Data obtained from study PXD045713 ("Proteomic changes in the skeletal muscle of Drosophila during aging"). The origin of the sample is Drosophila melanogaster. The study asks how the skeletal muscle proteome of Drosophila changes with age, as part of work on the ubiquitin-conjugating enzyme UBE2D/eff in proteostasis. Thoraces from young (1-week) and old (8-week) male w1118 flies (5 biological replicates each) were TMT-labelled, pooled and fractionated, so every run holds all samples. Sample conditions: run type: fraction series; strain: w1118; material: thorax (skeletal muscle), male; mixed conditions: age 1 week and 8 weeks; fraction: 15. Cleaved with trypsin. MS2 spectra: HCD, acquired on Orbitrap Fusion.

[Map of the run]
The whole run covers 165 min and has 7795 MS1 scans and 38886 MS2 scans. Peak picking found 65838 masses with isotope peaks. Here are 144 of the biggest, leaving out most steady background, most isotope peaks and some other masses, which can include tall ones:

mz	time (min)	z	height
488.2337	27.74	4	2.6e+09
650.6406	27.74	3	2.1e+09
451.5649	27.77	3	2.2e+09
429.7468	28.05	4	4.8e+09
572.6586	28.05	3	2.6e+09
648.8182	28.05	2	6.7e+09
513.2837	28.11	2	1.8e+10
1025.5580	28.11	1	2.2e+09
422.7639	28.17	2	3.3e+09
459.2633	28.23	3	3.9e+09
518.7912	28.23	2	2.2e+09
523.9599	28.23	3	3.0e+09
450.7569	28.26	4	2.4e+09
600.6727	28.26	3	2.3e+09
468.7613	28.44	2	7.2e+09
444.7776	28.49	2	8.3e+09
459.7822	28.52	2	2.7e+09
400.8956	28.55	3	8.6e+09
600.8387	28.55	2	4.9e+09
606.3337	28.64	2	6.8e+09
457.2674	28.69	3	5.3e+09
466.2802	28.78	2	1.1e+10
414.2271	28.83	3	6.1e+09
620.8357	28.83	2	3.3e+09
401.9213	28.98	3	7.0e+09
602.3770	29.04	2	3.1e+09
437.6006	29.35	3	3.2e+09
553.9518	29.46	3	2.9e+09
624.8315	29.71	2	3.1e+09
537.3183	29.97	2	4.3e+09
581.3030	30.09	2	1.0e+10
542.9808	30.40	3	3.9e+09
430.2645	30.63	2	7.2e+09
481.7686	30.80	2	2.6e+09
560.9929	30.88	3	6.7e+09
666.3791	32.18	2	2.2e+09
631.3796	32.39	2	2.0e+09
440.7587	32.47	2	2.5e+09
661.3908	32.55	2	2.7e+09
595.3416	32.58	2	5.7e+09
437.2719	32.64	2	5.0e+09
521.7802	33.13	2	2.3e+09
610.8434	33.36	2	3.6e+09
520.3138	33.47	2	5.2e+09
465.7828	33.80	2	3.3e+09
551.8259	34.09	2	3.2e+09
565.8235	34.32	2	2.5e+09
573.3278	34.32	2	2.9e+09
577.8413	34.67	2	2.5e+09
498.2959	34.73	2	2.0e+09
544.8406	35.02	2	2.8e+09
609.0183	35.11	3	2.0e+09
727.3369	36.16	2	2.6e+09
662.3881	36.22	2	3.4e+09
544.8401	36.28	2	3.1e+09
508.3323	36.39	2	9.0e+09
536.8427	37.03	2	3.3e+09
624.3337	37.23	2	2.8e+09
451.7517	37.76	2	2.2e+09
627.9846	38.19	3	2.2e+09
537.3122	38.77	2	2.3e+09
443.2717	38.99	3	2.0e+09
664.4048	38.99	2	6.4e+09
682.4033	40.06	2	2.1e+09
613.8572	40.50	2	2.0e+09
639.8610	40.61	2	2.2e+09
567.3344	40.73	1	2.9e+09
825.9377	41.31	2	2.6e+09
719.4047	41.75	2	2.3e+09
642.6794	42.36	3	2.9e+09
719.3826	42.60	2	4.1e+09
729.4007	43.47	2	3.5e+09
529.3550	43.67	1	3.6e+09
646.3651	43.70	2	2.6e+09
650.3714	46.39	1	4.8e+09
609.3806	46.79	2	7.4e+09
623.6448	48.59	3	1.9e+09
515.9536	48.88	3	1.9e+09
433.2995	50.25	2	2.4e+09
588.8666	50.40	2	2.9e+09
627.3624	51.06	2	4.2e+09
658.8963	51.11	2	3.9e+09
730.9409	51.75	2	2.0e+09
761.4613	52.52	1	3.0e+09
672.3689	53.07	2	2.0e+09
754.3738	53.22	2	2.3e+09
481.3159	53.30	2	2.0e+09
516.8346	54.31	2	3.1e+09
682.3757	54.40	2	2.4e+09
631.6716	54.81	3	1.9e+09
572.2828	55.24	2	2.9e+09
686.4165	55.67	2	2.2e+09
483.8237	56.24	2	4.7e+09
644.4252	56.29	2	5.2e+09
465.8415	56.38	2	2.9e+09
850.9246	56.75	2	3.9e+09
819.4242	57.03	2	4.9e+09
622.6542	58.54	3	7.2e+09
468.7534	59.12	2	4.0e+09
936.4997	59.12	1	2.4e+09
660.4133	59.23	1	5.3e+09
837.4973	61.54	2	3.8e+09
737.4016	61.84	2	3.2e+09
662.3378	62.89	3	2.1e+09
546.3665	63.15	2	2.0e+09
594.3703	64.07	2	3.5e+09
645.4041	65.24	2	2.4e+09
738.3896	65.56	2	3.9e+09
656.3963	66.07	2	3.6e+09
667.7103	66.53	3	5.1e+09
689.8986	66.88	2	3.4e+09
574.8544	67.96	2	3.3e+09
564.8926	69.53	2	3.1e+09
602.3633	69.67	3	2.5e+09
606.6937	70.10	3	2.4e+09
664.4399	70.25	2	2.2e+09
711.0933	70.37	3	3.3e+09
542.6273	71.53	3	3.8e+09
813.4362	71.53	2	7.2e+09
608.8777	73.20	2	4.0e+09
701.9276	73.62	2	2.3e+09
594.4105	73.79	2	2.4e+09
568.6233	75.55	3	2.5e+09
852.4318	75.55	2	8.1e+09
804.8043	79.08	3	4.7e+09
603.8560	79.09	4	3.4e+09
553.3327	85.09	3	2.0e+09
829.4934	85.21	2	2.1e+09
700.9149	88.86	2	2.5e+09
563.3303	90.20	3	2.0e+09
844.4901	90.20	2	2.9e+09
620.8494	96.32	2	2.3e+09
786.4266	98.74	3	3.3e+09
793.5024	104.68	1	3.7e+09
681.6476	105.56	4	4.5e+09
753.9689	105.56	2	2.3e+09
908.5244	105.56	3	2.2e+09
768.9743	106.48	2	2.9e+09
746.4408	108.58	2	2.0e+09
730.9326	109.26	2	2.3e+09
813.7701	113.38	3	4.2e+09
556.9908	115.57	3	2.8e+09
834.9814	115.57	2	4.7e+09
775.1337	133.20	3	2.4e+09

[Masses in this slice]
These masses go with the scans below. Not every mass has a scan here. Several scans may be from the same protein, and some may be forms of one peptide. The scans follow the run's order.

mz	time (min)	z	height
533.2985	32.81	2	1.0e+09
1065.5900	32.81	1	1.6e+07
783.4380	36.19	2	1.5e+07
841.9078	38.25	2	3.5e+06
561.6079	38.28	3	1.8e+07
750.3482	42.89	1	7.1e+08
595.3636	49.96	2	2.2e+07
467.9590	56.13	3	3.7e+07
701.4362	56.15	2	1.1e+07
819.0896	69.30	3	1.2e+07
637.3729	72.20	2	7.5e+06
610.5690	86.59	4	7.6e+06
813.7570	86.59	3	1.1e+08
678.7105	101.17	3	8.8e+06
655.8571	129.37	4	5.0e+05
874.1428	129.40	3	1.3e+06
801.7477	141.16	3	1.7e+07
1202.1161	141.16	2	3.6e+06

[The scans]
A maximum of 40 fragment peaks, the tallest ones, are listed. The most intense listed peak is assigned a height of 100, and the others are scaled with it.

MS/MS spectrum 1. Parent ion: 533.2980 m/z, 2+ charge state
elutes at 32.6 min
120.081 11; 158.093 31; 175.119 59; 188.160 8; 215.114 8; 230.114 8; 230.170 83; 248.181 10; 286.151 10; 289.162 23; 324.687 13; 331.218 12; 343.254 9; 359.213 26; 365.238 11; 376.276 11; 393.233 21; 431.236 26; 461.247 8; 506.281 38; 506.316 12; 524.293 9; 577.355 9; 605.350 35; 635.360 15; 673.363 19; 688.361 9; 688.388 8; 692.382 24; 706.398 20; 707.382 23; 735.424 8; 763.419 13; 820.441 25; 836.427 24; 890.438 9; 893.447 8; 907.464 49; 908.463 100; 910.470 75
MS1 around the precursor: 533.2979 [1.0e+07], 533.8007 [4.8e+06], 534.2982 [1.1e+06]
Peak annotations:
- y1-NH3, 158.093
- y1, 175.119
- cleaved tag, 230.170
- y3-NH3, 286.151
- a1, 365.238
- b1, 393.233
- y5, 431.236
- b2, 506.316
- parent-H2O++, 524.293
- b3, 635.360
- y7, 673.363
- b4, 692.382
- a5, 735.424
- b5, 763.419
- b6, 820.441
Sequences that fit: {"[TMT6plex]-YLEGAGAR": "99%"}
From: folate gamma-glutamyl hydrolase (l(3)72Dp, Q5BIC6)

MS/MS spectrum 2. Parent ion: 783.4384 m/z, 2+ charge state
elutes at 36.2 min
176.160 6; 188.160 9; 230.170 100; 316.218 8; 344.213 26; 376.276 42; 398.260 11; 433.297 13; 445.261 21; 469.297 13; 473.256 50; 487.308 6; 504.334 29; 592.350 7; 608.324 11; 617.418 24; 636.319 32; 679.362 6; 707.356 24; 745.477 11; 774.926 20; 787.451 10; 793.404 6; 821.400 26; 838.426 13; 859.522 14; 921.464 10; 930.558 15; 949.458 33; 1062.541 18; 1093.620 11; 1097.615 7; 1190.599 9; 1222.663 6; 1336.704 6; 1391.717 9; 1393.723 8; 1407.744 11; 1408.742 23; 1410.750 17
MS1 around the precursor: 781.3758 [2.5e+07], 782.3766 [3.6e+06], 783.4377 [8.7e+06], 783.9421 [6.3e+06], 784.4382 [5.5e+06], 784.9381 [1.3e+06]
Peak annotations:
- cleaved tag, 230.170
- a1, 316.218
- b1, 344.213
- y1, 376.276
- a2, 445.261
- b2, 473.256
- y2-NH3, 487.308
- y2, 504.334
- a3, 608.324
- y3, 617.418
- b3, 636.319
- a4, 679.362
- b4, 707.356
- y4, 745.477
- parent-NH3++, 774.926
- a5, 793.404
- b5, 821.400
- y5, 859.522
- a6, 921.464
- y6, 930.558
- b6, 949.458
- b7, 1062.541
- y7, 1093.620
- b8, 1190.599
- y8, 1222.663
Sequences that fit: {"[TMT6plex]-NEYANQLQK[TMT6plex]": "99%"}
From: MIP16046p (Cip4-RB, D5SHU5)

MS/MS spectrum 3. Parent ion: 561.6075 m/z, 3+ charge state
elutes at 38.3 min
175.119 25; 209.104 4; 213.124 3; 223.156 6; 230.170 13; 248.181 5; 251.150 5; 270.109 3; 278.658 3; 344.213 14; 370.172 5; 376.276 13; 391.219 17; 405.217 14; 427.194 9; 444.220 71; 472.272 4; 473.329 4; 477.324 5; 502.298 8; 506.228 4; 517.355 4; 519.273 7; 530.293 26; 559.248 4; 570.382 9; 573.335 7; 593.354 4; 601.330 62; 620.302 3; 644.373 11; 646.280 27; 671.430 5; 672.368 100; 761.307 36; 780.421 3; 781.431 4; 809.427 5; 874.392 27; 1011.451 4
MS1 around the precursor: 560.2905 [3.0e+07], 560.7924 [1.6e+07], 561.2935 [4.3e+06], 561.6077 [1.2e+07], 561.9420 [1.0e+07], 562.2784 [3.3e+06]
Peak annotations:
- y1, 175.119
- int. AH, 209.104
- int. HL-CO, 223.156
- cleaved tag, 230.170
- int. HL, 251.150
- int. DGP, 270.109
- b1, 344.213
- y3-NH3, 370.172
- b5++, 405.217
- y4-NH3, 427.194
- y4, 444.220
- a2, 502.298
- y9++, 506.228
- b7++, 519.273
- b2, 530.293
- y5, 559.248
- a3, 573.335
- b3, 601.330
- b9++, 620.302
- a4, 644.373
- y6, 646.280
- b4, 672.368
- y7, 761.307
- a5, 781.431
- b5, 809.427
- y8, 874.392
- y9, 1011.451
Sequences that fit: {"[TMT6plex]-NWAAHLDSDGPDR": "99%"}
From: Exportin-2 (Cse1, Q9XZU1)

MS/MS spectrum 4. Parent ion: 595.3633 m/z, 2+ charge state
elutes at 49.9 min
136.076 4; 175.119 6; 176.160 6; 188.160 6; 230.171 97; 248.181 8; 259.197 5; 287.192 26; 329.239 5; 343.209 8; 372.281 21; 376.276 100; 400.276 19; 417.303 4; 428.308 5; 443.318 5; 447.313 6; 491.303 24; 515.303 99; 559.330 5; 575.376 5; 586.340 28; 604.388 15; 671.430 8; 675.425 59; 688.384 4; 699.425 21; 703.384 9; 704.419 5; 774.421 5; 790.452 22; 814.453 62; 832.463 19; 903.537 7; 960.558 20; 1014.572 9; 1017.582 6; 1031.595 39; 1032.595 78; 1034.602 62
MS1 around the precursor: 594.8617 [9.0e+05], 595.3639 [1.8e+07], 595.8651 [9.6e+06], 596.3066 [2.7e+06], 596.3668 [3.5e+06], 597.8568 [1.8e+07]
Peak annotations:
- cleaved tag, 230.171
- a1, 259.197
- b1, 287.192
- a2, 372.281
- y1, 376.276
- b2, 400.276
- y2, 491.303
- b3, 515.303
- b4, 586.340
- y3, 604.388
- a5, 671.430
- y4, 675.425
- b5, 699.425
- y5, 790.452
- b6, 814.453
- y6, 903.537
Sequences that fit: {"[TMT6plex]-GIDALDK[TMT6plex]": "99%"}
From: MIP16046p (Cip4-RB, D5SHU5)

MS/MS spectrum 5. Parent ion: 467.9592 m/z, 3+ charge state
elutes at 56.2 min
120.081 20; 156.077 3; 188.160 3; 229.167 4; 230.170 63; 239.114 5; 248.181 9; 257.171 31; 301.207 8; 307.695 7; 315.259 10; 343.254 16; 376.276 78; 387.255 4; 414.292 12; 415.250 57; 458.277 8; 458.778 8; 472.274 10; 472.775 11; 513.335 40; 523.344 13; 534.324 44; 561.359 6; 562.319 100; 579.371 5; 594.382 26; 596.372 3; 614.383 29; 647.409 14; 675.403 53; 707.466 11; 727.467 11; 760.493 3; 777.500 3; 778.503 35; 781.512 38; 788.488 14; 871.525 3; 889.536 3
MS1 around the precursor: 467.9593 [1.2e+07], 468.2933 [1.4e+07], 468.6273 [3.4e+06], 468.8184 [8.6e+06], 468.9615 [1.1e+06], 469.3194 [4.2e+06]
Peak annotations:
- Imm-F, 120.081
- cleaved tag, 230.170
- int. TH, 239.114
- y2++, 257.171
- b1, 301.207
- y3++, 307.695
- y1, 376.276
- a2, 387.255
- b2, 415.250
- y2, 513.335
- a3, 534.324
- b3, 562.319
- y3-H2O, 596.372
- y3, 614.383
- a4, 647.409
- b4, 675.403
- y4, 727.467
- a5, 760.493
- b5, 788.488
- b6-H2O, 871.525
- b6, 889.536
Sequences that fit: {"[TMT6plex]-ANFLLTHK[TMT6plex]": "99%"}
From: NADH dehydrogenase (ubiquinone) complex I, assembly factor 6 homolog (sicily, Q9VYS5)

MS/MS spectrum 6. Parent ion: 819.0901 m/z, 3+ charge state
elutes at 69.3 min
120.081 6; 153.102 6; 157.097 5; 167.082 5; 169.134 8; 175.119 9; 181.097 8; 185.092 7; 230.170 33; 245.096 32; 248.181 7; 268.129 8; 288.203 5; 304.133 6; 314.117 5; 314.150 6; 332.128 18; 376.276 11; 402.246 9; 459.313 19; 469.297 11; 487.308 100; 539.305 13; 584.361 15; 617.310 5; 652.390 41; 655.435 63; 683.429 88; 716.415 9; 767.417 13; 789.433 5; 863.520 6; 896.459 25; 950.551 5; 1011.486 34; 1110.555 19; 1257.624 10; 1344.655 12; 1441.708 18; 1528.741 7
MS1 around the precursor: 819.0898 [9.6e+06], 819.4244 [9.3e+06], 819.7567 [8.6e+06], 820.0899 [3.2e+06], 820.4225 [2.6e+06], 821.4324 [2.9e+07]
Peak annotations:
- Imm-F, 120.081
- int. SP-CO, 157.097
- int. SP-H2O, 167.082
- y1, 175.119
- int. SP, 185.092
- cleaved tag, 230.170
- int. PM[Oxidation], 245.096
- y2, 288.203
- int. PM[Oxidation]S-H2O, 314.117
- int. PM[Oxidation]S, 332.128
- y3, 402.246
- a2, 459.313
- b2-H2O, 469.297
- b2, 487.308
- y4, 539.305
- b3, 584.361
- y5, 652.390
- a4, 655.435
- b4, 683.429
- y6, 767.417
- b6-CH4SO, 863.520
- y7, 896.459
- b7-CH4SO, 950.551
- y8, 1011.486
- y9, 1110.555
- y10, 1257.624
- y11, 1344.655
- y12, 1441.708
- y13, 1528.741
Sequences that fit: {"[Acetyl]-SK[TMT6plex]PVPM[Oxidation]SPSFVDEDLHNLR": "99%"}
From: Isoform 2.1 of Sodium/potassium-transporting ATPase subunit beta-2 (nrv2, Q24048-2)

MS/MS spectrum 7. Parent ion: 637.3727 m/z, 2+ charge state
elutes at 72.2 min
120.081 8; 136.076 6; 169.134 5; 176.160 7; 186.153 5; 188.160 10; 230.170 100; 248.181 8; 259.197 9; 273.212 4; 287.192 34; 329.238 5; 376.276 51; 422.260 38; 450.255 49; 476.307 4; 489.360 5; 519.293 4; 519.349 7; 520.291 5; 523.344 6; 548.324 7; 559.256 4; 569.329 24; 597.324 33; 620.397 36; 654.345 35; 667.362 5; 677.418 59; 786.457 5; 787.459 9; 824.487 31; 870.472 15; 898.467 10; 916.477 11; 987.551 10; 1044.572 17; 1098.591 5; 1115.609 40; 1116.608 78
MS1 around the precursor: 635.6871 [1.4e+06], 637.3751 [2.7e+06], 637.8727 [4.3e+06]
Peak annotations:
- Imm-F, 120.081
- Imm-Y, 136.076
- cleaved tag, 230.170
- a1, 259.197
- b1, 287.192
- y1, 376.276
- a2, 422.260
- b2, 450.255
- y2, 523.344
- a3, 569.329
- b3, 597.324
- y3, 620.397
- b4, 654.345
- y4, 677.418
- y5, 824.487
- a6, 870.472
- b6, 898.467
- y6, 987.551
Sequences that fit: {"[TMT6plex]-GYFGPFK[TMT6plex]": "99%"}
From: GH19567p (Dmel\CG13698, Q9VVN1)

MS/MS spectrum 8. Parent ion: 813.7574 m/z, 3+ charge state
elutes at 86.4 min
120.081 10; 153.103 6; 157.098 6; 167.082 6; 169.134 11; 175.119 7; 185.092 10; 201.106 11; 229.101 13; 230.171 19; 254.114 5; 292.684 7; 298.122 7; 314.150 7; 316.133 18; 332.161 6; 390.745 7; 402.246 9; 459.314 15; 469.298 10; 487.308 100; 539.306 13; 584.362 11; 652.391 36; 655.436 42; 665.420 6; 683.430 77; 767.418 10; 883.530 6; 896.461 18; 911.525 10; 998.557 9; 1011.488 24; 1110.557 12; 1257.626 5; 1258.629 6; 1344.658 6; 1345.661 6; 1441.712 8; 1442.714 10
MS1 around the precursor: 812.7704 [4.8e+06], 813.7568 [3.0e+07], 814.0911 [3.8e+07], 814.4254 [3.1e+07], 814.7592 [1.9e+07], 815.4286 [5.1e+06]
Relative to scan 6, this peptide measures about 16.00 Da lighter. Recurring here: that scan's y5, y6, y7, y8, y9, y10, y11 and y12.
Peak annotations:
- Imm-F, 120.081
- int. SP-CO, 157.098
- int. SP-H2O, 167.082
- y1, 175.119
- int. SP, 185.092
- int. PM-CO, 201.106
- int. PM, 229.101
- cleaved tag, 230.171
- b3++, 292.684
- int. PMS-H2O, 298.122
- int. PSF-H2O, 314.150
- int. PMS, 316.133
- int. PSF, 332.161
- b5++, 390.745
- y3, 402.246
- a2, 459.314
- b2-H2O, 469.298
- b2, 487.308
- y4, 539.306
- b3, 584.362
- y5, 652.391
- a4, 655.436
- b4-H2O, 665.420
- b4, 683.430
- y6, 767.418
- a6, 883.530
- y7, 896.461
- b6, 911.525
- b7, 998.557
- y8, 1011.488
- y9, 1110.557
- y10, 1257.626
- y10 isotope, 1258.629
- y11, 1344.658
- y11 isotope, 1345.661
- y12, 1441.712
- y12 isotope, 1442.714
Sequences that fit: {"[Acetyl]-SK[TMT6plex]PVPMSPSFVDEDLHNLR": "99%"}
From: Isoform 2.1 of Sodium/potassium-transporting ATPase subunit beta-2 (nrv2, Q24048-2)

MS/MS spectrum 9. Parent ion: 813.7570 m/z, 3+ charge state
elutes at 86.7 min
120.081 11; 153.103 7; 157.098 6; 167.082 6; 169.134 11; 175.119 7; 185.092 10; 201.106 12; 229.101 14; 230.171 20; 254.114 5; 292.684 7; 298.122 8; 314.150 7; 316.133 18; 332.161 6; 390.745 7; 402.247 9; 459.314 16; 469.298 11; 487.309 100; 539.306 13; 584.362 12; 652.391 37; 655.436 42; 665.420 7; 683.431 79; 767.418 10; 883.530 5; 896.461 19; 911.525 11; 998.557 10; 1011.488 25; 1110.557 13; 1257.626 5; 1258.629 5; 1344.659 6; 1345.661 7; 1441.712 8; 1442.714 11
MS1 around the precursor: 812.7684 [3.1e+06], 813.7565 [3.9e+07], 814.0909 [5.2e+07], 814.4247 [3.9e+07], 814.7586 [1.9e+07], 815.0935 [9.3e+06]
The same precursor as scan 8 and at about the same time. Shared peaks include that scan's y5, y6, y7, y8, y9, y10, y11 and y12.
Peak annotations:
- Imm-F, 120.081
- int. SP-CO, 157.098
- int. SP-H2O, 167.082
- y1, 175.119
- int. SP, 185.092
- int. PM-CO, 201.106
- int. PM, 229.101
- cleaved tag, 230.171
- b3++, 292.684
- int. PMS-H2O, 298.122
- int. PSF-H2O, 314.150
- int. PMS, 316.133
- int. PSF, 332.161
- b5++, 390.745
- y3, 402.247
- a2, 459.314
- b2-H2O, 469.298
- b2, 487.309
- y4, 539.306
- b3, 584.362
- y5, 652.391
- a4, 655.436
- b4-H2O, 665.420
- b4, 683.431
- y6, 767.418
- a6, 883.530
- y7, 896.461
- b6, 911.525
- b7, 998.557
- y8, 1011.488
- y9, 1110.557
- y10, 1257.626
- y10 isotope, 1258.629
- y11, 1344.659
- y11 isotope, 1345.661
- y12, 1441.712
- y12 isotope, 1442.714
Sequences that fit: {"[Acetyl]-SK[TMT6plex]PVPMSPSFVDEDLHNLR": "99%"}
From: Isoform 2.1 of Sodium/potassium-transporting ATPase subunit beta-2 (nrv2, Q24048-2)

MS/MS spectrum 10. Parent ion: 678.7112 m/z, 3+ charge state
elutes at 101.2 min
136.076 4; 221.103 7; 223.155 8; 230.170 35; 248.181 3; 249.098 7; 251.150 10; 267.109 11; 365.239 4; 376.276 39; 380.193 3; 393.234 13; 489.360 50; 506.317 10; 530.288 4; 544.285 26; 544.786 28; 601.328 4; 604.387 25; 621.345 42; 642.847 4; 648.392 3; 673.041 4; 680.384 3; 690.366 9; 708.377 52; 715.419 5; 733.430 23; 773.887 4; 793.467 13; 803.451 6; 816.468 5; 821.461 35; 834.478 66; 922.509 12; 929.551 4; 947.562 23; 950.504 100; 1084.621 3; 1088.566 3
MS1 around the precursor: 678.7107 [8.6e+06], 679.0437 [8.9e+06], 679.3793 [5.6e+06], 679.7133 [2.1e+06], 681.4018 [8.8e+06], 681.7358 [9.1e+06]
Peak annotations:
- Imm-Y, 136.076
- int. HL-CO, 223.155
- cleaved tag, 230.170
- int. EH-H2O, 249.098
- int. HL, 251.150
- int. EH, 267.109
- a1, 365.239
- y1, 376.276
- int. IEH, 380.193
- b1, 393.234
- y2, 489.360
- b2, 506.317
- b7++, 544.285
- b7++ isotope, 544.786
- y3, 604.387
- b3, 621.345
- parent-NH3+++, 673.041
- a4, 680.384
- b4-H2O, 690.366
- b4, 708.377
- y4-H2O, 715.419
- y4, 733.430
- a5, 793.467
- b5-H2O, 803.451
- y5-H2O, 816.468
- b5, 821.461
- y5, 834.478
- a6, 922.509
- y6-H2O, 929.551
- y6, 947.562
- b6, 950.504
- y7, 1084.621
Sequences that fit: {"[TMT6plex]-YIDSIEHLTEDLK[TMT6plex]": "99%"}
From: GM02445p (Dmel\CG11679, Q9VXQ8)

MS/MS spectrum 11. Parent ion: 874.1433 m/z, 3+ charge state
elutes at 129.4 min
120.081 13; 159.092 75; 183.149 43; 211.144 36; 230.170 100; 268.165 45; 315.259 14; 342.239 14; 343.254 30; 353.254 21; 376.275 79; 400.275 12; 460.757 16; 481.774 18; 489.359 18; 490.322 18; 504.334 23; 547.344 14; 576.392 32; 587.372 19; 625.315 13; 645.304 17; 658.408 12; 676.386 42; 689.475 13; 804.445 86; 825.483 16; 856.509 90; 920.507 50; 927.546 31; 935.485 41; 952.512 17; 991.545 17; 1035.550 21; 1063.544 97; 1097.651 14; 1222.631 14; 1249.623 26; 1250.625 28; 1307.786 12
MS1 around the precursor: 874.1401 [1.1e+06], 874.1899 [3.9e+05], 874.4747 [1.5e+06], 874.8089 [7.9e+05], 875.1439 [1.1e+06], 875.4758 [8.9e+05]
Peak annotations:
- Imm-F, 120.081
- Imm-W, 159.092
- int. PL-CO, 183.149
- int. PL, 211.144
- cleaved tag, 230.170
- int. PLG, 268.165
- a1, 315.259
- b1, 343.254
- y1, 376.275
- y6++, 460.757
- b2, 490.322
- y2, 504.334
- b3, 547.344
- y3-CH4SO, 587.372
- y4-CH4SO, 658.408
- b4, 676.386
- b5, 804.445
- y6-CH4SO, 856.509
- y6, 920.507
- y7-CH4SO, 927.546
- b6, 935.485
- y7, 991.545
- a7, 1035.550
- b7, 1063.544
- y9-CH4SO, 1097.651
- b8, 1249.623
- b8 isotope, 1250.625
- y11-CH4SO, 1307.786
Sequences that fit: {"[TMT6plex]-IFGEQMQWPLGIAPTAM[Oxidation]QK[TMT6plex]": "99%"}
From: (S)-2-hydroxy-acid oxidase (CG18003-RC, A1Z8D2)

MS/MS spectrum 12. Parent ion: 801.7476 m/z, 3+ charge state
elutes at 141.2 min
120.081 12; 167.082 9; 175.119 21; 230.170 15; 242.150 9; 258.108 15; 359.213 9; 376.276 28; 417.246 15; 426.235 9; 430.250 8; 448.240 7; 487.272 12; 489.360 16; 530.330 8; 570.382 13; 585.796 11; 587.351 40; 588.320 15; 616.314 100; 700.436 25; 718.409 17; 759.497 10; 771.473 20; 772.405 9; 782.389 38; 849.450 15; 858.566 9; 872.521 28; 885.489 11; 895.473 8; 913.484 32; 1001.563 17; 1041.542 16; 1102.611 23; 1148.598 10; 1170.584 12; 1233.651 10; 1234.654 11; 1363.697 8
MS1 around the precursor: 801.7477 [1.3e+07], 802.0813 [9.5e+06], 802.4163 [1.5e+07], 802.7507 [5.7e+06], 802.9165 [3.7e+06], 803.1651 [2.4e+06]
Peak annotations:
- y1, 175.119
- cleaved tag, 230.170
- int. LQ, 242.150
- int. QE, 258.108
- b1, 359.213
- y3, 417.246
- int. PSLQ, 426.235
- b2, 430.250
- b3, 487.272
- y4, 530.330
- y5, 587.351
- a4, 588.320
- b4, 616.314
- y6, 700.436
- y7, 771.473
- b6-H2O, 782.389
- y8, 872.521
- a7, 885.489
- b7-H2O, 895.473
- b7, 913.484
- y9, 1001.563
- b8, 1041.542
- y10, 1102.611
- b9, 1170.584
- y11, 1233.651
- y11 isotope, 1234.654
Sequences that fit: {"[TMT6plex]-EAGEPSLQEMTETALGILER": "99%"}
From: Alkaline phosphatase 4 (Alp4, Q24238)

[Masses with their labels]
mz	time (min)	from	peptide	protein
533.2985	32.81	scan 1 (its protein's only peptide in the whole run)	[TMT6plex]-YLEGAGAR	l(3)72Dp (rests on one peptide)
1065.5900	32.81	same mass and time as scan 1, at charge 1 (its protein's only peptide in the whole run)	[TMT6plex]-YLEGAGAR	l(3)72Dp (rests on one peptide)
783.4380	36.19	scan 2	[TMT6plex]-NEYANQLQK[TMT6plex]	Cip4-RB
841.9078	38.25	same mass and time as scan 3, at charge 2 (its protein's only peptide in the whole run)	[TMT6plex]-NWAAHLDSDGPDR	Cse1 (rests on one peptide)
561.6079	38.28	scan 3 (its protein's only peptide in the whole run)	[TMT6plex]-NWAAHLDSDGPDR	Cse1 (rests on one peptide)
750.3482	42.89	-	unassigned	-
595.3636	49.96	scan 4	[TMT6plex]-GIDALDK[TMT6plex]	Cip4-RB
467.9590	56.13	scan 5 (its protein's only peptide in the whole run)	[TMT6plex]-ANFLLTHK[TMT6plex]	sicily (rests on one peptide)
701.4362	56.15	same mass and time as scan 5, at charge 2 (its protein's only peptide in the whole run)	[TMT6plex]-ANFLLTHK[TMT6plex]	sicily (rests on one peptide)
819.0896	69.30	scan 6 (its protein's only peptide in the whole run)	[Acetyl]-SK[TMT6plex]PVPM[Oxidation]SPSFVDEDLHNLR	nrv2 (rests on one peptide)
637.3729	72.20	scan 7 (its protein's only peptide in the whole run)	[TMT6plex]-GYFGPFK[TMT6plex]	GH19567p (Q9VVN1) (rests on one peptide)
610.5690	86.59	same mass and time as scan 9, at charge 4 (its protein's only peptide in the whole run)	[Acetyl]-SK[TMT6plex]PVPMSPSFVDEDLHNLR	nrv2 (rests on one peptide)
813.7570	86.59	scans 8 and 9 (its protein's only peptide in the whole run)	[Acetyl]-SK[TMT6plex]PVPMSPSFVDEDLHNLR	nrv2 (rests on one peptide)
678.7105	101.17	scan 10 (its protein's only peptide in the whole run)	[TMT6plex]-YIDSIEHLTEDLK[TMT6plex]	GM02445p (Q9VXQ8) (rests on one peptide)
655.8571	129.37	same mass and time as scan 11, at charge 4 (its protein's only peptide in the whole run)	[TMT6plex]-IFGEQMQWPLGIAPTAM[Oxidation]QK[TMT6plex]	(S)-2-hydroxy-acid oxidase (A1Z8D2) (rests on one peptide)
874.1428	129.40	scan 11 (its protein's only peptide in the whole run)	[TMT6plex]-IFGEQMQWPLGIAPTAM[Oxidation]QK[TMT6plex]	(S)-2-hydroxy-acid oxidase (A1Z8D2) (rests on one peptide)
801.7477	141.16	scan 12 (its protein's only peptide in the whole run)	[TMT6plex]-EAGEPSLQEMTETALGILER	Alp4 (rests on one peptide)
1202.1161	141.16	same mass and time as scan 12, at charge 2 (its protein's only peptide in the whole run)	[TMT6plex]-EAGEPSLQEMTETALGILER	Alp4 (rests on one peptide)

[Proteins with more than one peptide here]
- Scans 2 and 4: 2 peptides of MIP16046p (Cip4-RB, D5SHU5). These scans cover residues 75-81 and 240-248 of its 668 residues.